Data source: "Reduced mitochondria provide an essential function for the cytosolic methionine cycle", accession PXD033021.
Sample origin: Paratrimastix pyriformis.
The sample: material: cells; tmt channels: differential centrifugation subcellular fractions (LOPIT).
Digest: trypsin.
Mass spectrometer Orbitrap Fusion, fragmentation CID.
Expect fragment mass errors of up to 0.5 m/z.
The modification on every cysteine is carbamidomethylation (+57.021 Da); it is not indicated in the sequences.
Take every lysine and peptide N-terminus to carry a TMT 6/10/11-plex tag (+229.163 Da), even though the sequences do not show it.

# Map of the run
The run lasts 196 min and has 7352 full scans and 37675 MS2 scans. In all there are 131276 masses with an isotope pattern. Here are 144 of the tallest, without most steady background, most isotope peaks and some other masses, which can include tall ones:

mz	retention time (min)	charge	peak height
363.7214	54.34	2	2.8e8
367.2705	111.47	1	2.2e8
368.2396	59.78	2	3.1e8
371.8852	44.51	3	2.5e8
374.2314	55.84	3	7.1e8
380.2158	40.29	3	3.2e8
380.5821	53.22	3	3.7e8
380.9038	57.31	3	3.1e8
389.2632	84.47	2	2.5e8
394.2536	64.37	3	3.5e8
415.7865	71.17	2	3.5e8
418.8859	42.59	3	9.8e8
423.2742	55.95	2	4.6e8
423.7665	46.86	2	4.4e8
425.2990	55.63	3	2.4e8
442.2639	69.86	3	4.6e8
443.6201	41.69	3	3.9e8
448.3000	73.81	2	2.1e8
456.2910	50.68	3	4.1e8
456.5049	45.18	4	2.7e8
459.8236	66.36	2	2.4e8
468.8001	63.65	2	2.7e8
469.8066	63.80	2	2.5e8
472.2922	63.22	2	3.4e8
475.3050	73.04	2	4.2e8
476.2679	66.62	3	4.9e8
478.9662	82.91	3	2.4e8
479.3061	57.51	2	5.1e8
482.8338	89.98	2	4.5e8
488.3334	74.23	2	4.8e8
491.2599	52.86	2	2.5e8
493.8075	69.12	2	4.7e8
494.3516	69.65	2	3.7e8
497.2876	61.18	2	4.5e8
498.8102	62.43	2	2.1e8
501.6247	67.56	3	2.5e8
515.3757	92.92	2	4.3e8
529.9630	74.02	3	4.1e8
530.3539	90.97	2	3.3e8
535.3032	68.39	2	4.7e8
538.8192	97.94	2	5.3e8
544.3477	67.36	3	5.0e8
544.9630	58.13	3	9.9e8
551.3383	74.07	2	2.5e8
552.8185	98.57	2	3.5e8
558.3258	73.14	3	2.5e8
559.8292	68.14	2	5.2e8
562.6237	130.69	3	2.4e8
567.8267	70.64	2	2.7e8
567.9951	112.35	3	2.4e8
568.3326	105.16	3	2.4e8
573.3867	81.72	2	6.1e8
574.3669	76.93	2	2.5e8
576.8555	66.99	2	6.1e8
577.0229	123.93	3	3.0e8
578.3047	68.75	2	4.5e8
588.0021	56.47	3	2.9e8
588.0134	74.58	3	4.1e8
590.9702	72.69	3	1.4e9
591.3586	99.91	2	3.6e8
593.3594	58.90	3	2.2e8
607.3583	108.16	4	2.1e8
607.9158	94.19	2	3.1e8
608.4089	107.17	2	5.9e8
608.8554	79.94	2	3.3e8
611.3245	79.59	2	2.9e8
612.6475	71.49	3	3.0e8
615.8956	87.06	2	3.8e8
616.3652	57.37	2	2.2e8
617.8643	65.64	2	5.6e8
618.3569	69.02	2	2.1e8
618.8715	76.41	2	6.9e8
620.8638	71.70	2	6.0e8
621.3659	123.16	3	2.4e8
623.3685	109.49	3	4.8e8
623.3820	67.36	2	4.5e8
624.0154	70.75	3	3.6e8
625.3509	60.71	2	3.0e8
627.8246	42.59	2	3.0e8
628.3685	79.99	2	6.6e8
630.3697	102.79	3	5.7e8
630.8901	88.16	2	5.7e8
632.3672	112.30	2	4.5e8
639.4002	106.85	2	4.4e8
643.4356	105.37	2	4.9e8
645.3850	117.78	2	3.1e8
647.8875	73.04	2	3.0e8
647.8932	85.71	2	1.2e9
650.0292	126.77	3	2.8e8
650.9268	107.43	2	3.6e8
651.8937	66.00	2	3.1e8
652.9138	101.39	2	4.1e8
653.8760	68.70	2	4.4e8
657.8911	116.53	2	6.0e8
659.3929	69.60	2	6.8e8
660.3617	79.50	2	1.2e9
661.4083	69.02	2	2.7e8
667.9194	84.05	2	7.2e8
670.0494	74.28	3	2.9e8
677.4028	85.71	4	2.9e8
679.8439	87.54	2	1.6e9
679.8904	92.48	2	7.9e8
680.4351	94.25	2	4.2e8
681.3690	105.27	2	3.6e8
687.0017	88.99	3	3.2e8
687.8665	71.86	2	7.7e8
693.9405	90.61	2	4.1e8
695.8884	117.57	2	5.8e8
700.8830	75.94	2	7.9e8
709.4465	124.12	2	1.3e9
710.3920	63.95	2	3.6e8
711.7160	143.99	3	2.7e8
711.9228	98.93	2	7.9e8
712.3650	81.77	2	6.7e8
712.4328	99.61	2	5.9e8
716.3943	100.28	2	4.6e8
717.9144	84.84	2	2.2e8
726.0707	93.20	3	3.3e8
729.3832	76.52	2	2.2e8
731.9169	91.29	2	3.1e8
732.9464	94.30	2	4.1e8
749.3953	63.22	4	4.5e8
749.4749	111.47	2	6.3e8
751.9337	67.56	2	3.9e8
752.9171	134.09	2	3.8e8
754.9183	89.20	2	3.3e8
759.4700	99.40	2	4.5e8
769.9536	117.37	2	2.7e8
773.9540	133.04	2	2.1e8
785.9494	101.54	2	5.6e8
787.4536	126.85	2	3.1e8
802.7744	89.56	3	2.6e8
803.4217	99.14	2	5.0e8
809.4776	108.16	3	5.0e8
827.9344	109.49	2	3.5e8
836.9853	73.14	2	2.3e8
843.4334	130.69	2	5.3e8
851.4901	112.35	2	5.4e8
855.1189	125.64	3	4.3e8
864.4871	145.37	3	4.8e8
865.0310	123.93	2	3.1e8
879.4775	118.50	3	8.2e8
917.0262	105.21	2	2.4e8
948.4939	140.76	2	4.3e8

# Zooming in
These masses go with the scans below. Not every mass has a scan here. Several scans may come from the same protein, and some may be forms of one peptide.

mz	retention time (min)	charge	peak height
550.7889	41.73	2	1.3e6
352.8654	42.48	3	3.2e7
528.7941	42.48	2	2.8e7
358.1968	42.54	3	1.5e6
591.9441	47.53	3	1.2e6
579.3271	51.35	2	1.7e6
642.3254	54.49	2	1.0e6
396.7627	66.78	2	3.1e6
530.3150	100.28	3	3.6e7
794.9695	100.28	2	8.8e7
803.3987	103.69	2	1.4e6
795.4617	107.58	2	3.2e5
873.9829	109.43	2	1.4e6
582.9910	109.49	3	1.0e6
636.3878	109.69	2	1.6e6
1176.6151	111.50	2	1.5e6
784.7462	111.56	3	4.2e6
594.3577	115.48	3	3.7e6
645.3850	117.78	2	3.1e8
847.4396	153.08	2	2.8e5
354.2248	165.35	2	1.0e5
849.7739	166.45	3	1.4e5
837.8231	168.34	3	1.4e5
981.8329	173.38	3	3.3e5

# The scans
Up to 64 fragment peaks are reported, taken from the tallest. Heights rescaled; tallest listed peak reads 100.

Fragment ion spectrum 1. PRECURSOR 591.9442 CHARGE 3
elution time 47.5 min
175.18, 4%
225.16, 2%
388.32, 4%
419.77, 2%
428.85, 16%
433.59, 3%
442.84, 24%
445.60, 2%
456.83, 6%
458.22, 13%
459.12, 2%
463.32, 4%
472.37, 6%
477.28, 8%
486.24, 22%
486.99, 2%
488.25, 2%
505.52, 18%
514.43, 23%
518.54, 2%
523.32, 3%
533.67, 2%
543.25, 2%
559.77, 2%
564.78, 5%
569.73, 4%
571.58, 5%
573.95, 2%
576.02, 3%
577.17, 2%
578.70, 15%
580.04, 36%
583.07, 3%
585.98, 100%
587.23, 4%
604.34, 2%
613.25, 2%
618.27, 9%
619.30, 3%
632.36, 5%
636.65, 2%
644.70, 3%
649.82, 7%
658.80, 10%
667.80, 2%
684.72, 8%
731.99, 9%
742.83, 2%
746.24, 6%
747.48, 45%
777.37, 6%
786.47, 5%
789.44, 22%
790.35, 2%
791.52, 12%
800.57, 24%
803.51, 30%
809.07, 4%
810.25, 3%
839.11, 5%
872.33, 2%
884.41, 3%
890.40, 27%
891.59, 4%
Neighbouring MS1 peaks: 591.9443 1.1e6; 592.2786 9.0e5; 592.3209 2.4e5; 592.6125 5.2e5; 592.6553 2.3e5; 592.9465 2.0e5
First choice: TGPFDHSGQCPADR [confident]
Source protein: Notchless protein (PAPYR_284, A0ABQ8UX47)
Matched peaks:
175.18, 4% [y1]
225.16, 2% [unassigned]
388.32, 4% [b2]
419.77, 2% [unassigned]
428.85, 16% [unassigned]
433.59, 3% [unassigned]
442.84, 24% [b6^2+]
445.60, 2% [unassigned]
456.83, 6% [unassigned]
458.22, 13% [y4]
459.12, 2% [y4 13C]
463.32, 4% [unassigned]
472.37, 6% [unassigned]
477.28, 8% [unassigned]
486.24, 22% [b7^2+]
486.99, 2% [unassigned]
488.25, 2% [unassigned]
505.52, 18% [unassigned]
514.43, 23% [y9^2+]
518.54, 2% [unassigned]
523.32, 3% [unassigned]
533.67, 2% [unassigned]
543.25, 2% [unassigned]
559.77, 2% [unassigned]
564.78, 5% [unassigned]
569.73, 4% [unassigned]
571.58, 5% [unassigned]
573.95, 2% [unassigned]
576.02, 3% [unassigned]
577.17, 2% [unassigned]
578.70, 15% [b9^2+]
580.04, 36% [unassigned]
583.07, 3% [unassigned]
585.98, 100% [precursor-18^3+]
587.23, 4% [unassigned]
604.34, 2% [unassigned]
613.25, 2% [unassigned]
618.27, 9% [y5]
619.30, 3% [y5 13C]
632.36, 5% [b4]
636.65, 2% [unassigned]
644.70, 3% [unassigned]
649.82, 7% [unassigned]
658.80, 10% [b10^2+]
667.80, 2% [unassigned]
684.72, 8% [y12-18^2+]
731.99, 9% [unassigned]
742.83, 2% [unassigned]
746.24, 6% [y6]
747.48, 45% [b5]
777.37, 6% [unassigned]
786.47, 5% [unassigned]
789.44, 22% [unassigned]
790.35, 2% [unassigned]
791.52, 12% [b13-18^2+]
800.57, 24% [b13^2+]
803.51, 30% [y7]
809.07, 4% [unassigned]
810.25, 3% [unassigned]
839.11, 5% [unassigned]
872.33, 2% [unassigned]
884.41, 3% [b6]
890.40, 27% [y8]
891.59, 4% [y8 13C]

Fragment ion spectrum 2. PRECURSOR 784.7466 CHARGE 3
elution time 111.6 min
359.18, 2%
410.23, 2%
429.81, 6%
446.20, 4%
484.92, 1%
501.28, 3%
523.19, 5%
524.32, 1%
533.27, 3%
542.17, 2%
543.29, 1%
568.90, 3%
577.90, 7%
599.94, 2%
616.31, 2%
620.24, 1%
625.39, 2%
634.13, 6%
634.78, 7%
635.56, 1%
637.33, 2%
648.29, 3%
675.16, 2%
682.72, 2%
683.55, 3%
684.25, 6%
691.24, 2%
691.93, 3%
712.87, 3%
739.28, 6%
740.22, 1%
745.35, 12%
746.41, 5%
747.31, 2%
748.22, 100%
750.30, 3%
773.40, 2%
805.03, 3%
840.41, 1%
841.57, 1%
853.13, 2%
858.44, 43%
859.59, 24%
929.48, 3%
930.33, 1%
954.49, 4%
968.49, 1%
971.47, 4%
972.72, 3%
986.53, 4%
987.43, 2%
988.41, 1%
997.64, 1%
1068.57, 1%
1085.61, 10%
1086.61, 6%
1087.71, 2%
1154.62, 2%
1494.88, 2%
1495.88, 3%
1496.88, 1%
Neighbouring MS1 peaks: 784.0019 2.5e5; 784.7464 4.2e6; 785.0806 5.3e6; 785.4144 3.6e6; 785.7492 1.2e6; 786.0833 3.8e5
First choice: TAVDEPSGPALNIPLDSSPSR [confident]
Source protein: Notchless protein (PAPYR_284, A0ABQ8UX47)
Matched peaks:
359.18, 2% [y3]
410.23, 2% [unassigned]
429.81, 6% [y8^2+]
446.20, 4% [y4]
484.92, 1% [unassigned]
501.28, 3% [b3]
523.19, 5% [unassigned]
524.32, 1% [unassigned]
533.27, 3% [y5]
542.17, 2% [unassigned]
543.29, 1% [unassigned]
568.90, 3% [b10-18^2+]
577.90, 7% [b10^2+]
599.94, 2% [unassigned]
616.31, 2% [b4]
620.24, 1% [unassigned]
625.39, 2% [unassigned]
634.13, 6% [unassigned]
634.78, 7% [unassigned]
635.56, 1% [unassigned]
637.33, 2% [unassigned]
648.29, 3% [y6]
675.16, 2% [unassigned]
682.72, 2% [unassigned]
683.55, 3% [unassigned]
684.25, 6% [unassigned]
691.24, 2% [unassigned]
691.93, 3% [unassigned]
712.87, 3% [y14^2+]
739.28, 6% [unassigned]
740.22, 1% [unassigned]
745.35, 12% [b5]
746.41, 5% [b5 13C]
747.31, 2% [unassigned]
748.22, 100% [b13^2+]
750.30, 3% [unassigned]
773.40, 2% [unassigned]
805.03, 3% [unassigned]
840.41, 1% [unassigned]
841.57, 1% [unassigned]
853.13, 2% [b15^2+]
858.44, 43% [y8]
859.59, 24% [y8 13C]
929.48, 3% [b7]
930.33, 1% [b7 13C]
954.49, 4% [unassigned]
968.49, 1% [unassigned]
971.47, 4% [y9]
972.72, 3% [unassigned]
986.53, 4% [b8]
987.43, 2% [b8 13C]
988.41, 1% [unassigned]
997.64, 1% [unassigned]
1068.57, 1% [unassigned]
1085.61, 10% [y10]
1086.61, 6% [y10 13C]
1087.71, 2% [unassigned]
1154.62, 2% [b10]
1494.88, 2% [b13]
1495.88, 3% [unassigned]
1496.88, 1% [unassigned]

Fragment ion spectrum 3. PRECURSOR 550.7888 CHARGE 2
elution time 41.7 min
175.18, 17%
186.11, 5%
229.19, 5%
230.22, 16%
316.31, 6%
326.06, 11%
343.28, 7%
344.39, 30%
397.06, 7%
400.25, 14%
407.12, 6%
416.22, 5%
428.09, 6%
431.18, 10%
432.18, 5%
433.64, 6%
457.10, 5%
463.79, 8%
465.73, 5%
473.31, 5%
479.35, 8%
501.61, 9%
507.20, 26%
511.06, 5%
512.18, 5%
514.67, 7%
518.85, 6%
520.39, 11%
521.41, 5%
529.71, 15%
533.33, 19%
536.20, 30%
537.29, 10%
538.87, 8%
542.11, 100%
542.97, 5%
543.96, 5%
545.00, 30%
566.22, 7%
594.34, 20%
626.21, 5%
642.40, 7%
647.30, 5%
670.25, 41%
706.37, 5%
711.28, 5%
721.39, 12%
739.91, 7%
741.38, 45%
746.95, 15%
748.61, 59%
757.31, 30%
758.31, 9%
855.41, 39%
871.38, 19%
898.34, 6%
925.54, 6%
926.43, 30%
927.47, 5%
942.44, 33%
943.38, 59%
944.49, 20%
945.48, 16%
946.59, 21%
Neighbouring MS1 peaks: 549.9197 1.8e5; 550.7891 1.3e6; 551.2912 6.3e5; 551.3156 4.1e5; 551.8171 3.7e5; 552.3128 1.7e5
First choice: NYYANAR [confident]
Source protein: Adenylate kinase 2 (PAPYR_5183, A0ABQ8UI60)
Matched peaks:
175.18, 17% [y1]
186.11, 5% [unassigned]
229.19, 5% [y2-17]
230.22, 16% [unassigned]
316.31, 6% [a1]
326.06, 11% [unassigned]
343.28, 7% [unassigned]
344.39, 30% [b1]
397.06, 7% [unassigned]
400.25, 14% [unassigned]
407.12, 6% [unassigned]
416.22, 5% [unassigned]
428.09, 6% [unassigned]
431.18, 10% [y4]
432.18, 5% [unassigned]
433.64, 6% [unassigned]
457.10, 5% [unassigned]
463.79, 8% [unassigned]
465.73, 5% [unassigned]
473.31, 5% [unassigned]
479.35, 8% [a2]
501.61, 9% [unassigned]
507.20, 26% [b2]
511.06, 5% [unassigned]
512.18, 5% [unassigned]
514.67, 7% [unassigned]
518.85, 6% [unassigned]
520.39, 11% [unassigned]
521.41, 5% [unassigned]
529.71, 15% [unassigned]
533.33, 19% [unassigned]
536.20, 30% [unassigned]
537.29, 10% [unassigned]
538.87, 8% [unassigned]
542.11, 100% [precursor-18^2+]
542.97, 5% [unassigned]
543.96, 5% [unassigned]
545.00, 30% [unassigned]
566.22, 7% [unassigned]
594.34, 20% [y5]
626.21, 5% [unassigned]
642.40, 7% [a3]
647.30, 5% [unassigned]
670.25, 41% [b3]
706.37, 5% [unassigned]
711.28, 5% [unassigned]
721.39, 12% [unassigned]
739.91, 7% [unassigned]
741.38, 45% [b4]
746.95, 15% [unassigned]
748.61, 59% [unassigned]
757.31, 30% [y6]
758.31, 9% [y6 13C]
855.41, 39% [b5]
871.38, 19% [unassigned]
898.34, 6% [unassigned]
925.54, 6% [unassigned]
926.43, 30% [b6]
927.47, 5% [b6 13C]
942.44, 33% [unassigned]
943.38, 59% [unassigned]
944.49, 20% [unassigned]
945.48, 16% [unassigned]
946.59, 21% [unassigned]

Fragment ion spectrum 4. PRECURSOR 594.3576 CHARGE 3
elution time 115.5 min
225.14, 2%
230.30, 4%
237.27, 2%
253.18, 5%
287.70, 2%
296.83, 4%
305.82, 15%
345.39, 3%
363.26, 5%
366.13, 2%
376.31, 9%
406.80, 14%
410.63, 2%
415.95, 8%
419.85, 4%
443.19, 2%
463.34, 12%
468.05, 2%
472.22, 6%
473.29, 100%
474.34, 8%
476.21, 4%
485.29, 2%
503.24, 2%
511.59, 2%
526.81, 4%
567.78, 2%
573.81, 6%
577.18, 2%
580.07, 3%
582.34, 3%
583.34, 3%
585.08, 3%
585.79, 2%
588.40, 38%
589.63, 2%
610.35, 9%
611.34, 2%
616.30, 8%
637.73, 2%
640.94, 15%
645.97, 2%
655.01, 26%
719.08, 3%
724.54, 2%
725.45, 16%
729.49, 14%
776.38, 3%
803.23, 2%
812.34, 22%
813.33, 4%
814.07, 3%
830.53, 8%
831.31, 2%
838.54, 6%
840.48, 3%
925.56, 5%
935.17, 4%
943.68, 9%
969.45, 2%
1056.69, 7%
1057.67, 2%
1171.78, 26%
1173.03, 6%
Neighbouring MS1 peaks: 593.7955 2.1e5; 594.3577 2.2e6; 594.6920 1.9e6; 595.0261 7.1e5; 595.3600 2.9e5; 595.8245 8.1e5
First choice: DASLLTLIDHPK [confident]
Source protein: LIMR family protein (PAPYR_206, A0ABQ8UXY3)
Matched peaks:
225.14, 2% [unassigned]
230.30, 4% [unassigned]
237.27, 2% [y2^2+]
253.18, 5% [unassigned]
287.70, 2% [unassigned]
296.83, 4% [unassigned]
305.82, 15% [y3^2+]
345.39, 3% [unassigned]
363.26, 5% [y4^2+]
366.13, 2% [unassigned]
376.31, 9% [y1]
406.80, 14% [b6-18^2+]
410.63, 2% [unassigned]
415.95, 8% [b6^2+]
419.85, 4% [y5^2+]
443.19, 2% [unassigned]
463.34, 12% [b7-18^2+]
468.05, 2% [unassigned]
472.22, 6% [unassigned]
473.29, 100% [y2]
474.34, 8% [y2 13C]
476.21, 4% [unassigned]
485.29, 2% [unassigned]
503.24, 2% [b3]
511.59, 2% [unassigned]
526.81, 4% [y7^2+]
567.78, 2% [unassigned]
573.81, 6% [unassigned]
577.18, 2% [unassigned]
580.07, 3% [unassigned]
582.34, 3% [unassigned]
583.34, 3% [unassigned]
585.08, 3% [unassigned]
585.79, 2% [unassigned]
588.40, 38% [precursor-18^3+]
589.63, 2% [unassigned]
610.35, 9% [y3]
611.34, 2% [y3 13C]
616.30, 8% [b4]
637.73, 2% [unassigned]
640.94, 15% [unassigned]
645.97, 2% [unassigned]
655.01, 26% [b10^2+]
719.08, 3% [y11^2+]
724.54, 2% [unassigned]
725.45, 16% [y4]
729.49, 14% [b5]
776.38, 3% [unassigned]
803.23, 2% [unassigned]
812.34, 22% [unassigned]
813.33, 4% [unassigned]
814.07, 3% [unassigned]
830.53, 8% [b6]
831.31, 2% [unassigned]
838.54, 6% [y5]
840.48, 3% [unassigned]
925.56, 5% [b7-18]
935.17, 4% [unassigned]
943.68, 9% [b7]
969.45, 2% [unassigned]
1056.69, 7% [b8]
1057.67, 2% [b8 13C]
1171.78, 26% [b9]
1173.03, 6% [unassigned]

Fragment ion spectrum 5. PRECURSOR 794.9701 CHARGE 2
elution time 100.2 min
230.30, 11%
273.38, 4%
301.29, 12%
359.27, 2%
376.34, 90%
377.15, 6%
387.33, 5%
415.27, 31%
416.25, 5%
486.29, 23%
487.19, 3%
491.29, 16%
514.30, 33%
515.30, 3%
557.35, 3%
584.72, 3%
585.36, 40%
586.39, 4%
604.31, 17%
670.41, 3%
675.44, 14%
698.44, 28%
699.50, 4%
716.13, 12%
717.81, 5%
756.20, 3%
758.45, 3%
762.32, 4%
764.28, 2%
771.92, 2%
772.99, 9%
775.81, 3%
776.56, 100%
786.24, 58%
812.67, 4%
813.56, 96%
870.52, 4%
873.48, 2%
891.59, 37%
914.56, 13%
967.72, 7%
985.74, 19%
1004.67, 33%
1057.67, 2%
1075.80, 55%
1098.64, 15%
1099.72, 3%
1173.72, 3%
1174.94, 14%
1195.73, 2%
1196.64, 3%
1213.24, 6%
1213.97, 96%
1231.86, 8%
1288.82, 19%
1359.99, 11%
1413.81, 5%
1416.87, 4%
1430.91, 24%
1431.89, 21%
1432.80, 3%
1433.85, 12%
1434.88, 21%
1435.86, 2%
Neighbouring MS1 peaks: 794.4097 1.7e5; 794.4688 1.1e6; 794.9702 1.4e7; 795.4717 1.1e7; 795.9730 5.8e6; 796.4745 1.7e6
First choice: ANVALDTALDK [confident]
Source protein: MIP plasma membrane transporter (PAPYR_6972, A0ABQ8UE09)
Matched peaks:
230.30, 11% [unassigned]
273.38, 4% [a1]
301.29, 12% [b1]
359.27, 2% [y1-17]
376.34, 90% [y1]
377.15, 6% [y1 13C]
387.33, 5% [a2]
415.27, 31% [b2]
416.25, 5% [b2 13C]
486.29, 23% [a3]
487.19, 3% [unassigned]
491.29, 16% [y2]
514.30, 33% [b3]
515.30, 3% [b3 13C]
557.35, 3% [a4]
584.72, 3% [unassigned]
585.36, 40% [b4]
586.39, 4% [unassigned]
604.31, 17% [y3]
670.41, 3% [a5]
675.44, 14% [y4]
698.44, 28% [b5]
699.50, 4% [b5 13C]
716.13, 12% [unassigned]
717.81, 5% [unassigned]
756.20, 3% [unassigned]
758.45, 3% [y5-18]
762.32, 4% [unassigned]
764.28, 2% [unassigned]
771.92, 2% [unassigned]
772.99, 9% [unassigned]
775.81, 3% [unassigned]
776.56, 100% [y5]
786.24, 58% [precursor-18^2+]
812.67, 4% [unassigned]
813.56, 96% [b6]
870.52, 4% [unassigned]
873.48, 2% [y6-18]
891.59, 37% [y6]
914.56, 13% [b7]
967.72, 7% [b8-18]
985.74, 19% [b8]
1004.67, 33% [y7]
1057.67, 2% [y8-18]
1075.80, 55% [y8]
1098.64, 15% [b9]
1099.72, 3% [b9 13C]
1173.72, 3% [unassigned]
1174.94, 14% [y9]
1195.73, 2% [b10-18]
1196.64, 3% [b10-17]
1213.24, 6% [unassigned]
1213.97, 96% [b10]
1231.86, 8% [unassigned]
1288.82, 19% [y10]
1359.99, 11% [unassigned]
1413.81, 5% [unassigned]
1416.87, 4% [unassigned]
1430.91, 24% [unassigned]
1431.89, 21% [unassigned]
1432.80, 3% [unassigned]
1433.85, 12% [unassigned]
1434.88, 21% [unassigned]
1435.86, 2% [unassigned]

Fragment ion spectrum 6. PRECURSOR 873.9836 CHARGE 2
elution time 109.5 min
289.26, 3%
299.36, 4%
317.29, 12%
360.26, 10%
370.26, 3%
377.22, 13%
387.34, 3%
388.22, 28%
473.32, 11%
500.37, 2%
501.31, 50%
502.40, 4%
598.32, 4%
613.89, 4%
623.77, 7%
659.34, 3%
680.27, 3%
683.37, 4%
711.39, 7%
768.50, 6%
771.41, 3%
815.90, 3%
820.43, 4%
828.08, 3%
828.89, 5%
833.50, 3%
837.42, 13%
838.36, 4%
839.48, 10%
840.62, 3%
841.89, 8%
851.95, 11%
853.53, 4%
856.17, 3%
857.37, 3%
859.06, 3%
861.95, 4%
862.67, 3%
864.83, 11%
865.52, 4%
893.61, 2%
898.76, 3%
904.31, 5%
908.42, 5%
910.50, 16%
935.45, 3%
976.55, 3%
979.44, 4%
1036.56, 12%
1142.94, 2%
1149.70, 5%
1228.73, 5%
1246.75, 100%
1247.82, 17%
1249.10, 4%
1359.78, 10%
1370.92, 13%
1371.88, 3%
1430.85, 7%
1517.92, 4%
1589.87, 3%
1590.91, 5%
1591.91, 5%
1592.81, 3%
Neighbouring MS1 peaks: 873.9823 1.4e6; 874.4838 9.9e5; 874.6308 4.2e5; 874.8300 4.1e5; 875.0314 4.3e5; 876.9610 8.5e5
First choice: SALPLGAAPTFDTTR [confident]
Source protein: Protein CLP1 homolog (PAPYR_3092, A0ABQ8UU00)
Matched peaks:
289.26, 3% [a1]
299.36, 4% [unassigned]
317.29, 12% [b1]
360.26, 10% [a2]
370.26, 3% [b2-18]
377.22, 13% [y3]
387.34, 3% [unassigned]
388.22, 28% [b2]
473.32, 11% [a3]
500.37, 2% [unassigned]
501.31, 50% [b3]
502.40, 4% [b3 13C]
598.32, 4% [b4]
613.89, 4% [unassigned]
623.77, 7% [unassigned]
659.34, 3% [unassigned]
680.27, 3% [unassigned]
683.37, 4% [unassigned]
711.39, 7% [b5]
768.50, 6% [b6]
771.41, 3% [unassigned]
815.90, 3% [unassigned]
820.43, 4% [y7-17]
828.08, 3% [unassigned]
828.89, 5% [unassigned]
833.50, 3% [unassigned]
837.42, 13% [y7]
838.36, 4% [y7 13C]
839.48, 10% [b7]
840.62, 3% [b7 13C]
841.89, 8% [unassigned]
851.95, 11% [unassigned]
853.53, 4% [unassigned]
856.17, 3% [unassigned]
857.37, 3% [unassigned]
859.06, 3% [unassigned]
861.95, 4% [unassigned]
862.67, 3% [unassigned]
864.83, 11% [precursor-18^2+]
865.52, 4% [unassigned]
893.61, 2% [unassigned]
898.76, 3% [unassigned]
904.31, 5% [unassigned]
908.42, 5% [y8]
910.50, 16% [b8]
935.45, 3% [unassigned]
976.55, 3% [unassigned]
979.44, 4% [y9]
1036.56, 12% [y10]
1142.94, 2% [unassigned]
1149.70, 5% [y11]
1228.73, 5% [y12-18]
1246.75, 100% [y12]
1247.82, 17% [y12 13C]
1249.10, 4% [unassigned]
1359.78, 10% [y13]
1370.92, 13% [b12]
1371.88, 3% [b12 13C]
1430.85, 7% [y14]
1517.92, 4% [unassigned]
1589.87, 3% [unassigned]
1590.91, 5% [unassigned]
1591.91, 5% [unassigned]
1592.81, 3% [unassigned]

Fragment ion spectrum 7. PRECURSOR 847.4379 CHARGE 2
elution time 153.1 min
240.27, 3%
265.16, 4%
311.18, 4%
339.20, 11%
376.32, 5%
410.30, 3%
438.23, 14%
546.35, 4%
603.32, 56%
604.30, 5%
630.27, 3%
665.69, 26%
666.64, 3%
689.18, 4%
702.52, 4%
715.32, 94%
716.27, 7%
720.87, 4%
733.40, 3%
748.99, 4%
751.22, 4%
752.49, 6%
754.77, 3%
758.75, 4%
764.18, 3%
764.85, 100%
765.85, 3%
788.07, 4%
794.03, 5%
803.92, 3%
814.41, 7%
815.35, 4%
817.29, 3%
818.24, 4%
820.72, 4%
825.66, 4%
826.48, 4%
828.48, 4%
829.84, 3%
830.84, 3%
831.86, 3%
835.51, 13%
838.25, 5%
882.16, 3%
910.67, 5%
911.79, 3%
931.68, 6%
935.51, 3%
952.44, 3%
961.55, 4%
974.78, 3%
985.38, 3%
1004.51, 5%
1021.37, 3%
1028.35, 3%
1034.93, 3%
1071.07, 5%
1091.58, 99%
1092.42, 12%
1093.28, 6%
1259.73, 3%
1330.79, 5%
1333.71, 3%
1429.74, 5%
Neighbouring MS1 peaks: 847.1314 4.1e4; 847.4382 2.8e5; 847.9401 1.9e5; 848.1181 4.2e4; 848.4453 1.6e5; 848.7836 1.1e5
First choice: unidentified

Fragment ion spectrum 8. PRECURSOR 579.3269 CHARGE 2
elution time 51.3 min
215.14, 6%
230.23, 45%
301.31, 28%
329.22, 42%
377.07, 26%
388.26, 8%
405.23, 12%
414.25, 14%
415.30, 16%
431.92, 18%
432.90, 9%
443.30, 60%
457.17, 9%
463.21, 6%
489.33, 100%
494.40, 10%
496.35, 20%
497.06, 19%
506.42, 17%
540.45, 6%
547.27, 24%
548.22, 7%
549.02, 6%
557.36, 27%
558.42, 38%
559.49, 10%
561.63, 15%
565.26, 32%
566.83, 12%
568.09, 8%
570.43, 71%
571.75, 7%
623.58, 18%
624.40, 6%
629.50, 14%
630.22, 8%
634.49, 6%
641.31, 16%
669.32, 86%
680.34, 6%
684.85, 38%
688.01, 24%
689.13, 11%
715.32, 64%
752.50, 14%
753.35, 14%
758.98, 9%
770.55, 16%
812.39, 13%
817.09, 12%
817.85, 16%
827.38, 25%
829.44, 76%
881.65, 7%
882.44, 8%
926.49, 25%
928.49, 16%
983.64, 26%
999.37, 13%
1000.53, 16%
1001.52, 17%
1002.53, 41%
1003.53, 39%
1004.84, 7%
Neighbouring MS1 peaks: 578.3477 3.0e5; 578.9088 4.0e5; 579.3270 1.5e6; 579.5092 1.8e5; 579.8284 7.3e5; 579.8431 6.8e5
First choice: VNPETGVGR [confident]
Source protein: Notchless protein (PAPYR_284, A0ABQ8UX47)
Matched peaks:
215.14, 6% [y2-17]
230.23, 45% [unassigned]
301.31, 28% [a1]
329.22, 42% [b1]
377.07, 26% [unassigned]
388.26, 8% [y4]
405.23, 12% [unassigned]
414.25, 14% [unassigned]
415.30, 16% [a2]
431.92, 18% [unassigned]
432.90, 9% [unassigned]
443.30, 60% [b2]
457.17, 9% [unassigned]
463.21, 6% [unassigned]
489.33, 100% [y5]
494.40, 10% [unassigned]
496.35, 20% [unassigned]
497.06, 19% [unassigned]
506.42, 17% [unassigned]
540.45, 6% [b3]
547.27, 24% [unassigned]
548.22, 7% [unassigned]
549.02, 6% [unassigned]
557.36, 27% [unassigned]
558.42, 38% [unassigned]
559.49, 10% [unassigned]
561.63, 15% [unassigned]
565.26, 32% [unassigned]
566.83, 12% [unassigned]
568.09, 8% [unassigned]
570.43, 71% [precursor-18^2+]
571.75, 7% [unassigned]
623.58, 18% [unassigned]
624.40, 6% [unassigned]
629.50, 14% [unassigned]
630.22, 8% [unassigned]
634.49, 6% [unassigned]
641.31, 16% [unassigned]
669.32, 86% [b4]
680.34, 6% [unassigned]
684.85, 38% [unassigned]
688.01, 24% [unassigned]
689.13, 11% [unassigned]
715.32, 64% [y7]
752.50, 14% [unassigned]
753.35, 14% [b5-17]
758.98, 9% [unassigned]
770.55, 16% [b5]
812.39, 13% [y8-17]
817.09, 12% [unassigned]
817.85, 16% [unassigned]
827.38, 25% [b6]
829.44, 76% [y8]
881.65, 7% [unassigned]
882.44, 8% [unassigned]
926.49, 25% [b7]
928.49, 16% [unassigned]
983.64, 26% [b8]
999.37, 13% [unassigned]
1000.53, 16% [unassigned]
1001.52, 17% [unassigned]
1002.53, 41% [unassigned]
1003.53, 39% [unassigned]
1004.84, 7% [unassigned]

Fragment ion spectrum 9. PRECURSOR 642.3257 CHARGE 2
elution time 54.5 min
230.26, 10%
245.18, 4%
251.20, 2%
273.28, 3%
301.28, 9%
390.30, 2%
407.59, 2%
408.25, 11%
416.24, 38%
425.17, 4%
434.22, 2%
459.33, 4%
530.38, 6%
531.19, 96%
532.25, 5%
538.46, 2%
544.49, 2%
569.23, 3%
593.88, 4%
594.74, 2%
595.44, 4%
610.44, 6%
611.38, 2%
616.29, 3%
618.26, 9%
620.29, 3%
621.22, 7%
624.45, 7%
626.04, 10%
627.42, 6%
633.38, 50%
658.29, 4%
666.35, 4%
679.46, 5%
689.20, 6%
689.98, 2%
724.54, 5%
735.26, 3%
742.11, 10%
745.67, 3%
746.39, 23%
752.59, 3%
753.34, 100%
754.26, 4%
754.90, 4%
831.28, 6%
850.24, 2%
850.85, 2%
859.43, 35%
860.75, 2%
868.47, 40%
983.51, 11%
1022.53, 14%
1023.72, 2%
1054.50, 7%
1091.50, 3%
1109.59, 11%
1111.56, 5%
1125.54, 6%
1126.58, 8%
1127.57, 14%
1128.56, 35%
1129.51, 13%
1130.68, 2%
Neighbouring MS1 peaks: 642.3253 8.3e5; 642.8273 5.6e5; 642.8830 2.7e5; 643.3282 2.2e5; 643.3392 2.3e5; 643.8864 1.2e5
First choice: ADDSAGIYSR [confident]
Source protein: SPRY domain-containing protein (PAPYR_3479, A0ABQ8UUN5)
Matched peaks:
230.26, 10% [unassigned]
245.18, 4% [y2-17]
251.20, 2% [unassigned]
273.28, 3% [a1]
301.28, 9% [b1]
390.30, 2% [unassigned]
407.59, 2% [unassigned]
408.25, 11% [y3-17]
416.24, 38% [b2]
425.17, 4% [y3]
434.22, 2% [unassigned]
459.33, 4% [unassigned]
530.38, 6% [unassigned]
531.19, 96% [b3]
532.25, 5% [b3 13C]
538.46, 2% [y4]
544.49, 2% [unassigned]
569.23, 3% [unassigned]
593.88, 4% [unassigned]
594.74, 2% [unassigned]
595.44, 4% [y5]
610.44, 6% [unassigned]
611.38, 2% [unassigned]
616.29, 3% [unassigned]
618.26, 9% [b4]
620.29, 3% [unassigned]
621.22, 7% [unassigned]
624.45, 7% [unassigned]
626.04, 10% [unassigned]
627.42, 6% [unassigned]
633.38, 50% [precursor-18^2+]
658.29, 4% [unassigned]
666.35, 4% [y6]
679.46, 5% [unassigned]
689.20, 6% [unassigned]
689.98, 2% [unassigned]
724.54, 5% [unassigned]
735.26, 3% [unassigned]
742.11, 10% [unassigned]
745.67, 3% [unassigned]
746.39, 23% [b6]
752.59, 3% [unassigned]
753.34, 100% [y7]
754.26, 4% [y7 13C]
754.90, 4% [unassigned]
831.28, 6% [unassigned]
850.24, 2% [unassigned]
850.85, 2% [unassigned]
859.43, 35% [b7]
860.75, 2% [unassigned]
868.47, 40% [y8]
983.51, 11% [y9]
1022.53, 14% [b8]
1023.72, 2% [b8 13C]
1054.50, 7% [unassigned]
1091.50, 3% [b9-18]
1109.59, 11% [b9]
1111.56, 5% [unassigned]
1125.54, 6% [unassigned]
1126.58, 8% [unassigned]
1127.57, 14% [unassigned]
1128.56, 35% [unassigned]
1129.51, 13% [unassigned]
1130.68, 2% [unassigned]

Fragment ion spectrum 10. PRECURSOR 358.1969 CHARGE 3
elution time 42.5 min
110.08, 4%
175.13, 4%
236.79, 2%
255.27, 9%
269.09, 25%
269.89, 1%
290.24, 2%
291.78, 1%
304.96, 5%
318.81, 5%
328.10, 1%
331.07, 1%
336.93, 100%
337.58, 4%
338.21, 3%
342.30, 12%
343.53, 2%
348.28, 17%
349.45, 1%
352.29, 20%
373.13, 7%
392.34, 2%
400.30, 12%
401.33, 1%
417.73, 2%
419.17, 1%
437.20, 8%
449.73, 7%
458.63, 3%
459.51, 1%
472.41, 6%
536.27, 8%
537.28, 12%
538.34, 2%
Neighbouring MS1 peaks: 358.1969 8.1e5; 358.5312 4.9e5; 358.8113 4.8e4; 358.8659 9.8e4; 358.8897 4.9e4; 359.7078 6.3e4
First choice: VAHVM[Oxidation]DR [confident]
Source protein: MIP plasma membrane transporter (PAPYR_6972, A0ABQ8UE09)
Matched peaks:
110.08, 4% [immonium H]
175.13, 4% [y1]
236.79, 2% [unassigned]
255.27, 9% [unassigned]
269.09, 25% [y4^2+ or b3^2+]
269.89, 1% [unassigned]
290.24, 2% [unassigned]
291.78, 1% [unassigned]
304.96, 5% [unassigned]
318.81, 5% [b4^2+]
328.10, 1% [unassigned]
331.07, 1% [unassigned]
336.93, 100% [y5^2+]
337.58, 4% [unassigned]
338.21, 3% [unassigned]
342.30, 12% [unassigned]
343.53, 2% [unassigned]
348.28, 17% [unassigned]
349.45, 1% [unassigned]
352.29, 20% [precursor-18^3+]
373.13, 7% [unassigned]
392.34, 2% [unassigned]
400.30, 12% [b2]
401.33, 1% [b2 13C]
417.73, 2% [unassigned]
419.17, 1% [unassigned]
437.20, 8% [y3]
449.73, 7% [b6^2+]
458.63, 3% [unassigned]
459.51, 1% [unassigned]
472.41, 6% [unassigned]
536.27, 8% [y4]
537.28, 12% [b3]
538.34, 2% [b3 13C]

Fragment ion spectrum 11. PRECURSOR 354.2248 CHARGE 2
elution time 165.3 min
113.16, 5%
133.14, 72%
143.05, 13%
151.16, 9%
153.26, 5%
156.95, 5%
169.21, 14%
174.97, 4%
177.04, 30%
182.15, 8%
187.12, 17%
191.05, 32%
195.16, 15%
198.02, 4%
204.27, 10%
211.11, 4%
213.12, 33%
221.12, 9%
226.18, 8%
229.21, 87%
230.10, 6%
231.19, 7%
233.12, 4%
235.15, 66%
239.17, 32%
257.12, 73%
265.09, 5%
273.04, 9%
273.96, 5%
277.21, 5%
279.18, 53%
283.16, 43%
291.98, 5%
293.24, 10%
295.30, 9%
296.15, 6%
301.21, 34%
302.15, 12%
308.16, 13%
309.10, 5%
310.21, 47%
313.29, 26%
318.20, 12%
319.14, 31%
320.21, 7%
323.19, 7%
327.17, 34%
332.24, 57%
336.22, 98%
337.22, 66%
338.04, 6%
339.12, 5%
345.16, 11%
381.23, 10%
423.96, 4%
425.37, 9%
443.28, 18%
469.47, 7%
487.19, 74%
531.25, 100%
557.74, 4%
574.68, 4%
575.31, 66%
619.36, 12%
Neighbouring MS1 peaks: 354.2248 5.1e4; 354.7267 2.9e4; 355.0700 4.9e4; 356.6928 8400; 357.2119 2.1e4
First choice: none found

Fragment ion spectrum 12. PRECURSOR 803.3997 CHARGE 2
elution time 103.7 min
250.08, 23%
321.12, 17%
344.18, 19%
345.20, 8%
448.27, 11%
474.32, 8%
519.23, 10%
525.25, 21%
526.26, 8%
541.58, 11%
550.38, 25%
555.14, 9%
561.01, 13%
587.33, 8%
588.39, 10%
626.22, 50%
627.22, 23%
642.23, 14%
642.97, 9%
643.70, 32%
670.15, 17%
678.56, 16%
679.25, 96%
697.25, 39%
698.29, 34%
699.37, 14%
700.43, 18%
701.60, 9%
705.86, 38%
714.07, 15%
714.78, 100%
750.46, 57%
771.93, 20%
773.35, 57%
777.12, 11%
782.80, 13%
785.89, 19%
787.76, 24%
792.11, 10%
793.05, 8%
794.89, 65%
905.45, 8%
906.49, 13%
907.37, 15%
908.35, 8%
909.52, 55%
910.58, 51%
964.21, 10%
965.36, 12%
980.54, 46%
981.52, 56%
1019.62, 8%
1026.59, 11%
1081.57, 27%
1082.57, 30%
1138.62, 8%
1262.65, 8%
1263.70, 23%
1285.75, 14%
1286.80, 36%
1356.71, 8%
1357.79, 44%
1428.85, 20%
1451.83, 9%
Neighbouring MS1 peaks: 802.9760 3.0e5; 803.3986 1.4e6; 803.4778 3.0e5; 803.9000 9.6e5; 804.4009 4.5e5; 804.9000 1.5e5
First choice: NPNSGPIATGFAAC [confident]
Source protein: MIP plasma membrane transporter (PAPYR_6972, A0ABQ8UE09)
Matched peaks:
250.08, 23% [y2]
321.12, 17% [y3]
344.18, 19% [b1]
345.20, 8% [unassigned]
448.27, 11% [unassigned]
474.32, 8% [unassigned]
519.23, 10% [unassigned]
525.25, 21% [y5]
526.26, 8% [y5 13C]
541.58, 11% [unassigned]
550.38, 25% [unassigned]
555.14, 9% [unassigned]
561.01, 13% [unassigned]
587.33, 8% [unassigned]
588.39, 10% [unassigned]
626.22, 50% [y6]
627.22, 23% [y6 13C]
642.23, 14% [b4]
642.97, 9% [unassigned]
643.70, 32% [unassigned]
670.15, 17% [unassigned]
678.56, 16% [unassigned]
679.25, 96% [unassigned]
697.25, 39% [y7]
698.29, 34% [unassigned]
699.37, 14% [b5]
700.43, 18% [unassigned]
701.60, 9% [unassigned]
705.86, 38% [unassigned]
714.07, 15% [unassigned]
714.78, 100% [unassigned]
750.46, 57% [unassigned]
771.93, 20% [unassigned]
773.35, 57% [unassigned]
777.12, 11% [unassigned]
782.80, 13% [unassigned]
785.89, 19% [unassigned]
787.76, 24% [unassigned]
792.11, 10% [unassigned]
793.05, 8% [unassigned]
794.89, 65% [unassigned]
905.45, 8% [unassigned]
906.49, 13% [unassigned]
907.37, 15% [y9]
908.35, 8% [y9 13C]
909.52, 55% [b7]
910.58, 51% [unassigned]
964.21, 10% [unassigned]
965.36, 12% [unassigned]
980.54, 46% [b8]
981.52, 56% [unassigned]
1019.62, 8% [unassigned]
1026.59, 11% [unassigned]
1081.57, 27% [b9]
1082.57, 30% [unassigned]
1138.62, 8% [b10]
1262.65, 8% [y13]
1263.70, 23% [unassigned]
1285.75, 14% [b11]
1286.80, 36% [unassigned]
1356.71, 8% [b12]
1357.79, 44% [unassigned]
1428.85, 20% [unassigned]
1451.83, 9% [unassigned]

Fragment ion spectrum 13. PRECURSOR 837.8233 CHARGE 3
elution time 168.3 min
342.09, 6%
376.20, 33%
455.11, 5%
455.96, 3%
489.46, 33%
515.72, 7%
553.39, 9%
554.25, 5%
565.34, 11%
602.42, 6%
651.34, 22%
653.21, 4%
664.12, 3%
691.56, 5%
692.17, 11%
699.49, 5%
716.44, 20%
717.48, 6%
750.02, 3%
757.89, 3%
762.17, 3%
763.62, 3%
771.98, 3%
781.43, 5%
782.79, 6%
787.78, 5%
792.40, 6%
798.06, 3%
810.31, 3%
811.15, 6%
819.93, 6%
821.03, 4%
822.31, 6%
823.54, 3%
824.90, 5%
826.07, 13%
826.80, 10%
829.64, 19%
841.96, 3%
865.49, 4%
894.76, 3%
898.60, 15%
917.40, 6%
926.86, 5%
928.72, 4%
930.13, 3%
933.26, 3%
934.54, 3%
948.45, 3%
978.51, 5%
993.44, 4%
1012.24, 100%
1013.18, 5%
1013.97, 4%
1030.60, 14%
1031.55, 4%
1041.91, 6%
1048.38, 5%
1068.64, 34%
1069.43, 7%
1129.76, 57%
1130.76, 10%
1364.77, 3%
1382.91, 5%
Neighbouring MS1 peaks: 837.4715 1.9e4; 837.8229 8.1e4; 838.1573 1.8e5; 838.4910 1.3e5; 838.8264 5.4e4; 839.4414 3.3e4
First choice: PIM[Oxidation]ESGGLVPDELVINLLK [confident]
Source protein: Adenylate kinase 2 (PAPYR_5183, A0ABQ8UI60)
Matched peaks:
342.09, 6% [unassigned]
376.20, 33% [y1]
455.11, 5% [unassigned]
455.96, 3% [unassigned]
489.46, 33% [y2]
515.72, 7% [unassigned]
553.39, 9% [unassigned]
554.25, 5% [unassigned]
565.34, 11% [b9^2+]
602.42, 6% [y3]
651.34, 22% [unassigned]
653.21, 4% [unassigned]
664.12, 3% [unassigned]
691.56, 5% [unassigned]
692.17, 11% [y10^2+]
699.49, 5% [unassigned]
716.44, 20% [y4 or b4]
717.48, 6% [unassigned]
750.02, 3% [unassigned]
757.89, 3% [unassigned]
762.17, 3% [unassigned]
763.62, 3% [unassigned]
771.98, 3% [unassigned]
781.43, 5% [unassigned]
782.79, 6% [unassigned]
787.78, 5% [unassigned]
792.40, 6% [unassigned]
798.06, 3% [y12^2+]
810.31, 3% [unassigned]
811.15, 6% [unassigned]
819.93, 6% [unassigned]
821.03, 4% [unassigned]
822.31, 6% [unassigned]
823.54, 3% [unassigned]
824.90, 5% [unassigned]
826.07, 13% [unassigned]
826.80, 10% [y13^2+]
829.64, 19% [y5]
841.96, 3% [b14^2+]
865.49, 4% [unassigned]
894.76, 3% [unassigned]
898.60, 15% [y15^2+ or b15^2+]
917.40, 6% [b7]
926.86, 5% [unassigned]
928.72, 4% [y6]
930.13, 3% [unassigned]
933.26, 3% [unassigned]
934.54, 3% [unassigned]
948.45, 3% [unassigned]
978.51, 5% [unassigned]
993.44, 4% [unassigned]
1012.24, 100% [b17^2+]
1013.18, 5% [unassigned]
1013.97, 4% [unassigned]
1030.60, 14% [b8]
1031.55, 4% [b8 13C]
1041.91, 6% [y7]
1048.38, 5% [unassigned]
1068.64, 34% [b18^2+]
1069.43, 7% [unassigned]
1129.76, 57% [b9]
1130.76, 10% [b9 13C]
1364.77, 3% [unassigned]
1382.91, 5% [y10]

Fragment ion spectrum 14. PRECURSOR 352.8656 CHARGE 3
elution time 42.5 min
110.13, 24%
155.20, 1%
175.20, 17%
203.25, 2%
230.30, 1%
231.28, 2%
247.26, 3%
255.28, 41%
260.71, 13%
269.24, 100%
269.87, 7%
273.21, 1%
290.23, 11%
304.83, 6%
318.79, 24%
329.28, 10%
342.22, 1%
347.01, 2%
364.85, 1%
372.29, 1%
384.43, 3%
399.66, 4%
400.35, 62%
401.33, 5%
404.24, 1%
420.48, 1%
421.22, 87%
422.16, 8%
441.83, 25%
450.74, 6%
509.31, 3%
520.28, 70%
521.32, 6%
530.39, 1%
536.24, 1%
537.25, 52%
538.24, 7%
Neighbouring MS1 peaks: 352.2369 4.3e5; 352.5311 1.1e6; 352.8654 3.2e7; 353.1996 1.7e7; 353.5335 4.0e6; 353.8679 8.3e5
Against scan 10, this peptide measures about 15.99 Da lighter. The peaks in common include scan 10's b2, b3, b4^2+ and y1. Shifted by that mass, divided by the ion's charge: scan 10's b6^2+ to 441.83, y3 to 421.22, y4 to 520.28.
First choice: VAHVMDR [confident]
Source protein: MIP plasma membrane transporter (PAPYR_6972, A0ABQ8UE09)
Matched peaks:
110.13, 24% [immonium H]
155.20, 1% [unassigned]
175.20, 17% [y1]
203.25, 2% [unassigned]
230.30, 1% [unassigned]
231.28, 2% [unassigned]
247.26, 3% [unassigned]
255.28, 41% [unassigned]
260.71, 13% [y4^2+]
269.24, 100% [b3^2+]
269.87, 7% [unassigned]
273.21, 1% [unassigned]
290.23, 11% [y2]
304.83, 6% [unassigned]
318.79, 24% [b4^2+]
329.28, 10% [b1]
342.22, 1% [unassigned]
347.01, 2% [unassigned]
364.85, 1% [unassigned]
372.29, 1% [unassigned]
384.43, 3% [b5^2+]
399.66, 4% [unassigned]
400.35, 62% [b2]
401.33, 5% [b2 13C]
404.24, 1% [unassigned]
420.48, 1% [unassigned]
421.22, 87% [y3]
422.16, 8% [y3 13C]
441.83, 25% [b6^2+]
450.74, 6% [unassigned]
509.31, 3% [a3]
520.28, 70% [y4]
521.32, 6% [y4 13C]
530.39, 1% [unassigned]
536.24, 1% [unassigned]
537.25, 52% [b3]
538.24, 7% [b3 13C]

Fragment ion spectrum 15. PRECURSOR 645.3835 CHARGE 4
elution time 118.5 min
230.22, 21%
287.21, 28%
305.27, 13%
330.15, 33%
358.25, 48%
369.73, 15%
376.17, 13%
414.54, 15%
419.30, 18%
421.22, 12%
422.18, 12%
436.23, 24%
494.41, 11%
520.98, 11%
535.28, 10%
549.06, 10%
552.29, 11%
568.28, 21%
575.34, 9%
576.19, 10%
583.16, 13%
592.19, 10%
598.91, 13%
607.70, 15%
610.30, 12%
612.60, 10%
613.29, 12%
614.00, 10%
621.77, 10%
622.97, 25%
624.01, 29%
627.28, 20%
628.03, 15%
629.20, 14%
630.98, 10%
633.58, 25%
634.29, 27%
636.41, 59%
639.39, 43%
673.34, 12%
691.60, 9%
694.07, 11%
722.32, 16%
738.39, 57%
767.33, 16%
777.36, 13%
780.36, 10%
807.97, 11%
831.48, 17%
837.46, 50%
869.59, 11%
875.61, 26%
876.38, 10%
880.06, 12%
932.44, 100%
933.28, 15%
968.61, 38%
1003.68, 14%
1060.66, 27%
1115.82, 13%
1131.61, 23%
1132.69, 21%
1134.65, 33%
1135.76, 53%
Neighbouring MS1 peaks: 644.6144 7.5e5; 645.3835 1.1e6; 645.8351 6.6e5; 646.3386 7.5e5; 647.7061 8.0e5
First choice: unknown

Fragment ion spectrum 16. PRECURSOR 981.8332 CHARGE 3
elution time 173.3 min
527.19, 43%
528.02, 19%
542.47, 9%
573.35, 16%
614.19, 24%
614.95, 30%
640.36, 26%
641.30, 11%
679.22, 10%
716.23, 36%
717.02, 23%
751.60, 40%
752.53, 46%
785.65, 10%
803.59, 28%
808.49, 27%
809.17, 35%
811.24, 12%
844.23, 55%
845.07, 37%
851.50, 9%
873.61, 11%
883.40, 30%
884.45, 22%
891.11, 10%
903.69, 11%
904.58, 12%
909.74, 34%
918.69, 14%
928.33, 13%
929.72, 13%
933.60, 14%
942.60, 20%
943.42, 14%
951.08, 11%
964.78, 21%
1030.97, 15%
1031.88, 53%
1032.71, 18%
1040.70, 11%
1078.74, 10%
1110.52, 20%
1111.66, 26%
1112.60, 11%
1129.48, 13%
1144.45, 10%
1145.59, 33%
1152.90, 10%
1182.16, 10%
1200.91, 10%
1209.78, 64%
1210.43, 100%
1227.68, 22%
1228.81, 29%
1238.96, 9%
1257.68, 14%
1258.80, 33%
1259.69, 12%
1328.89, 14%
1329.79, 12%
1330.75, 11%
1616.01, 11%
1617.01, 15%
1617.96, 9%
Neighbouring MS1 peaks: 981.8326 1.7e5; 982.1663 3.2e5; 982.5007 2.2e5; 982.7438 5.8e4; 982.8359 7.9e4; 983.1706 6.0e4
First choice: VNGNQSIEGVFGAIAFNLDQLGNHAE [fairly confident]
Source protein: Adenylate kinase 2 (PAPYR_5183, A0ABQ8UI60)
Matched peaks:
527.19, 43% [y5]
528.02, 19% [y5 13C]
542.47, 9% [unassigned]
573.35, 16% [unassigned]
614.19, 24% [unassigned]
614.95, 30% [unassigned]
640.36, 26% [y6]
641.30, 11% [y6 13C]
679.22, 10% [unassigned]
716.23, 36% [unassigned]
717.02, 23% [unassigned]
751.60, 40% [unassigned]
752.53, 46% [unassigned]
785.65, 10% [y15^2+]
803.59, 28% [unassigned]
808.49, 27% [b14^2+]
809.17, 35% [unassigned]
811.24, 12% [unassigned]
844.23, 55% [b15^2+]
845.07, 37% [unassigned]
851.50, 9% [unassigned]
873.61, 11% [unassigned]
883.40, 30% [y8]
884.45, 22% [unassigned]
891.11, 10% [unassigned]
903.69, 11% [unassigned]
904.58, 12% [unassigned]
909.74, 34% [unassigned]
918.69, 14% [unassigned]
928.33, 13% [unassigned]
929.72, 13% [unassigned]
933.60, 14% [unassigned]
942.60, 20% [b7]
943.42, 14% [b7 13C]
951.08, 11% [unassigned]
964.78, 21% [unassigned]
1030.97, 15% [b18^2+]
1031.88, 53% [unassigned]
1032.71, 18% [unassigned]
1040.70, 11% [unassigned]
1078.74, 10% [unassigned]
1110.52, 20% [y10]
1111.66, 26% [unassigned]
1112.60, 11% [unassigned]
1129.48, 13% [unassigned]
1144.45, 10% [unassigned]
1145.59, 33% [unassigned]
1152.90, 10% [b20^2+]
1182.16, 10% [unassigned]
1200.91, 10% [unassigned]
1209.78, 64% [unassigned]
1210.43, 100% [unassigned]
1227.68, 22% [b10]
1228.81, 29% [b22-18^2+]
1238.96, 9% [unassigned]
1257.68, 14% [y11]
1258.80, 33% [unassigned]
1259.69, 12% [unassigned]
1328.89, 14% [unassigned]
1329.79, 12% [unassigned]
1330.75, 11% [unassigned]
1616.01, 11% [b14]
1617.01, 15% [unassigned]
1617.96, 9% [unassigned]

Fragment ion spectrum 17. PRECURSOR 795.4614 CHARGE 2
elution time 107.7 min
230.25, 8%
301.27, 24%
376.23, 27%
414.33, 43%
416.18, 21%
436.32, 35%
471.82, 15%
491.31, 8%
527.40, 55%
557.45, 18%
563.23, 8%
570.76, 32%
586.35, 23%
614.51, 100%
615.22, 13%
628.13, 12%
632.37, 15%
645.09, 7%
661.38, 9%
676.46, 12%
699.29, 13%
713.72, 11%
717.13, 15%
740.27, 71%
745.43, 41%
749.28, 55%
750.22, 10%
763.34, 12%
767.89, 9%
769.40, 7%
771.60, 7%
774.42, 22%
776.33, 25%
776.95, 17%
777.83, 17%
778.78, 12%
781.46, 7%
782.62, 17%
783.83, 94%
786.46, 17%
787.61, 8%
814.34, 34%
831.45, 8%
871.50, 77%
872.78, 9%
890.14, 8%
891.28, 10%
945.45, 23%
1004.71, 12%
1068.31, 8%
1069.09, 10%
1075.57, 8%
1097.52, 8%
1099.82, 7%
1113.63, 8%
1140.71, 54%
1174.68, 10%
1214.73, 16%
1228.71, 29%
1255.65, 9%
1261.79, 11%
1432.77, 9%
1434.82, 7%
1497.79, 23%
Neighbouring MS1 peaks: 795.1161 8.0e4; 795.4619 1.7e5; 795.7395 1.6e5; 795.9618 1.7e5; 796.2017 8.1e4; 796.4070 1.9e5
Compared with scan 5, the neutral mass is about 0.98 Da heavier. Shared peaks include scan 5's b1, y1, y2, y5, y6, y7, y8 and y9.
First choice: AN[Deamidated]VALDTALDK [fairly confident]
Source protein: MIP plasma membrane transporter (PAPYR_6972, A0ABQ8UE09)
Matched peaks:
230.25, 8% [unassigned]
301.27, 24% [b1]
376.23, 27% [y1]
414.33, 43% [unassigned]
416.18, 21% [b2]
436.32, 35% [unassigned]
471.82, 15% [unassigned]
491.31, 8% [y2]
527.40, 55% [unassigned]
557.45, 18% [unassigned]
563.23, 8% [unassigned]
570.76, 32% [unassigned]
586.35, 23% [b4]
614.51, 100% [unassigned]
615.22, 13% [unassigned]
628.13, 12% [unassigned]
632.37, 15% [unassigned]
645.09, 7% [unassigned]
661.38, 9% [unassigned]
676.46, 12% [unassigned]
699.29, 13% [b5]
713.72, 11% [unassigned]
717.13, 15% [unassigned]
740.27, 71% [unassigned]
745.43, 41% [unassigned]
749.28, 55% [unassigned]
750.22, 10% [unassigned]
763.34, 12% [unassigned]
767.89, 9% [unassigned]
769.40, 7% [unassigned]
771.60, 7% [unassigned]
774.42, 22% [unassigned]
776.33, 25% [y5]
776.95, 17% [unassigned]
777.83, 17% [unassigned]
778.78, 12% [unassigned]
781.46, 7% [unassigned]
782.62, 17% [unassigned]
783.83, 94% [unassigned]
786.46, 17% [precursor-18^2+]
787.61, 8% [unassigned]
814.34, 34% [b6]
831.45, 8% [unassigned]
871.50, 77% [unassigned]
872.78, 9% [unassigned]
890.14, 8% [unassigned]
891.28, 10% [y6]
945.45, 23% [unassigned]
1004.71, 12% [y7]
1068.31, 8% [unassigned]
1069.09, 10% [unassigned]
1075.57, 8% [y8]
1097.52, 8% [unassigned]
1099.82, 7% [b9]
1113.63, 8% [unassigned]
1140.71, 54% [unassigned]
1174.68, 10% [y9]
1214.73, 16% [b10]
1228.71, 29% [unassigned]
1255.65, 9% [unassigned]
1261.79, 11% [unassigned]
1432.77, 9% [unassigned]
1434.82, 7% [unassigned]
1497.79, 23% [unassigned]

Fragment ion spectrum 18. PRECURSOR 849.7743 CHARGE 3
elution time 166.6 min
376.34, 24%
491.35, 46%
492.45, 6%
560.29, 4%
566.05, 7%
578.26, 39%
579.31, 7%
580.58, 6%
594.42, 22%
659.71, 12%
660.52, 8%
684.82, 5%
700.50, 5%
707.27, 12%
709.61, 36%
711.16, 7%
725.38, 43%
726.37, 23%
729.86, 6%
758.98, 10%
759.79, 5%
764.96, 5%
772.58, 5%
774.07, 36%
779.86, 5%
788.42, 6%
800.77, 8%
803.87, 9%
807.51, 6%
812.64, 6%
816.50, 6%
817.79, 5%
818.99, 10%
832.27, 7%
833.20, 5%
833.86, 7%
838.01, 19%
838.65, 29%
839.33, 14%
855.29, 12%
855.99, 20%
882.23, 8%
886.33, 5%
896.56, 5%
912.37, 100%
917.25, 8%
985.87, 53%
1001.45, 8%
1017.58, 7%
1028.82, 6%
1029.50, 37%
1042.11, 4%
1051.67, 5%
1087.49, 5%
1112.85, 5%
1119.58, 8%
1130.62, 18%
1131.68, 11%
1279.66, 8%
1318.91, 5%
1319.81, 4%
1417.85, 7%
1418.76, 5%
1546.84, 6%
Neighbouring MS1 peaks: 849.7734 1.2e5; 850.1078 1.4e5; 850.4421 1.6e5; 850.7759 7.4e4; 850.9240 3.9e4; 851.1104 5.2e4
First choice: TSNLNEELGMVEYIFSDK [confident]
Source protein: Phospholipid-transporting P-type ATPase (PAPYR_11834, A0ABQ8U7R3)
Matched peaks:
376.34, 24% [y1]
491.35, 46% [y2]
492.45, 6% [y2 13C]
560.29, 4% [y3-18]
566.05, 7% [unassigned]
578.26, 39% [y3]
579.31, 7% [y3 13C]
580.58, 6% [unassigned]
594.42, 22% [b9^2+]
659.71, 12% [b10^2+]
660.52, 8% [unassigned]
684.82, 5% [unassigned]
700.50, 5% [unassigned]
707.27, 12% [y4-18]
709.61, 36% [y10^2+ or b11^2+]
711.16, 7% [unassigned]
725.38, 43% [y4]
726.37, 23% [y4 13C]
729.86, 6% [unassigned]
758.98, 10% [unassigned]
759.79, 5% [unassigned]
764.96, 5% [b12-18^2+]
772.58, 5% [unassigned]
774.07, 36% [b12^2+]
779.86, 5% [unassigned]
788.42, 6% [unassigned]
800.77, 8% [unassigned]
803.87, 9% [unassigned]
807.51, 6% [unassigned]
812.64, 6% [unassigned]
816.50, 6% [unassigned]
817.79, 5% [unassigned]
818.99, 10% [unassigned]
832.27, 7% [unassigned]
833.20, 5% [unassigned]
833.86, 7% [unassigned]
838.01, 19% [unassigned]
838.65, 29% [y5]
839.33, 14% [unassigned]
855.29, 12% [b13^2+]
855.99, 20% [unassigned]
882.23, 8% [unassigned]
886.33, 5% [unassigned]
896.56, 5% [unassigned]
912.37, 100% [b14^2+]
917.25, 8% [unassigned]
985.87, 53% [b15^2+]
1001.45, 8% [y6]
1017.58, 7% [b7]
1028.82, 6% [unassigned]
1029.50, 37% [b16^2+]
1042.11, 4% [unassigned]
1051.67, 5% [unassigned]
1087.49, 5% [unassigned]
1112.85, 5% [unassigned]
1119.58, 8% [unassigned]
1130.62, 18% [y7 or b8]
1131.68, 11% [unassigned]
1279.66, 8% [unassigned]
1318.91, 5% [unassigned]
1319.81, 4% [unassigned]
1417.85, 7% [unassigned]
1418.76, 5% [unassigned]
1546.84, 6% [b12]

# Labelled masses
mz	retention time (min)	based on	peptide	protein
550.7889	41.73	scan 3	NYYANAR	Adenylate kinase 2 (A0ABQ8UI60)
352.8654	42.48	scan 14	VAHVMDR	MIP plasma membrane transporter (A0ABQ8UE09)
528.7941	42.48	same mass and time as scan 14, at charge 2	VAHVMDR	MIP plasma membrane transporter (A0ABQ8UE09)
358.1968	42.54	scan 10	VAHVM[Oxidation]DR	MIP plasma membrane transporter (A0ABQ8UE09)
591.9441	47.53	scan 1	TGPFDHSGQCPADR	Notchless protein (A0ABQ8UX47)
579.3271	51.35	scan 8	VNPETGVGR	Notchless protein (A0ABQ8UX47)
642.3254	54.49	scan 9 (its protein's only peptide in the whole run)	ADDSAGIYSR	SPRY domain-containing protein (A0ABQ8UUN5) (rests on one peptide)
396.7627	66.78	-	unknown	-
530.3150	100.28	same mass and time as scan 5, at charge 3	ANVALDTALDK	MIP plasma membrane transporter (A0ABQ8UE09)
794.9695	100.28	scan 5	ANVALDTALDK	MIP plasma membrane transporter (A0ABQ8UE09)
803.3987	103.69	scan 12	NPNSGPIATGFAAC	MIP plasma membrane transporter (A0ABQ8UE09)
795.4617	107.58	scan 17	AN[Deamidated]VALDTALDK	MIP plasma membrane transporter (A0ABQ8UE09)
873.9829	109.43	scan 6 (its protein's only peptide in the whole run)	SALPLGAAPTFDTTR	Protein CLP1 homolog (A0ABQ8UU00) (rests on one peptide)
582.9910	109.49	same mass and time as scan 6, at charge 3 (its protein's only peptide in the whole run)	SALPLGAAPTFDTTR	Protein CLP1 homolog (A0ABQ8UU00) (rests on one peptide)
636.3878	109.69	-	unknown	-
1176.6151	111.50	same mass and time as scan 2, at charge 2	TAVDEPSGPALNIPLDSSPSR	Notchless protein (A0ABQ8UX47)
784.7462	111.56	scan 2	TAVDEPSGPALNIPLDSSPSR	Notchless protein (A0ABQ8UX47)
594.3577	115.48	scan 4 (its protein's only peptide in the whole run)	DASLLTLIDHPK	LIMR family protein (A0ABQ8UXY3) (rests on one peptide)
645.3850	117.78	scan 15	unknown	-
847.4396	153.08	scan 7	unknown	-
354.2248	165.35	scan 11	unknown	-
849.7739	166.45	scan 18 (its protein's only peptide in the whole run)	TSNLNEELGMVEYIFSDK	Phospholipid-transporting P-type ATPase (A0ABQ8U7R3) (rests on one peptide)
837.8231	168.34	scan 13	PIM[Oxidation]ESGGLVPDELVINLLK	Adenylate kinase 2 (A0ABQ8UI60)
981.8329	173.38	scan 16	VNGNQSIEGVFGAIAFNLDQLGNHAE	Adenylate kinase 2 (A0ABQ8UI60)

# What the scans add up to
- Scans 1, 2 and 8: 3 peptides of Notchless protein (PAPYR_284, A0ABQ8UX47). These scans cover residues 31-51, 219-227 and 316-329 of its 1087 residues.
- Scans 3, 13 and 16: 3 peptides of Adenylate kinase 2 (PAPYR_5183, A0ABQ8UI60). These scans cover residues 74-92, 361-367 and 380-405 of its 405 residues.
- Scans 5, 10, 12, 14 and 17: 3 peptides of MIP plasma membrane transporter (PAPYR_6972, A0ABQ8UE09). These scans cover residues 7-24 and 70-83 of its 291 residues.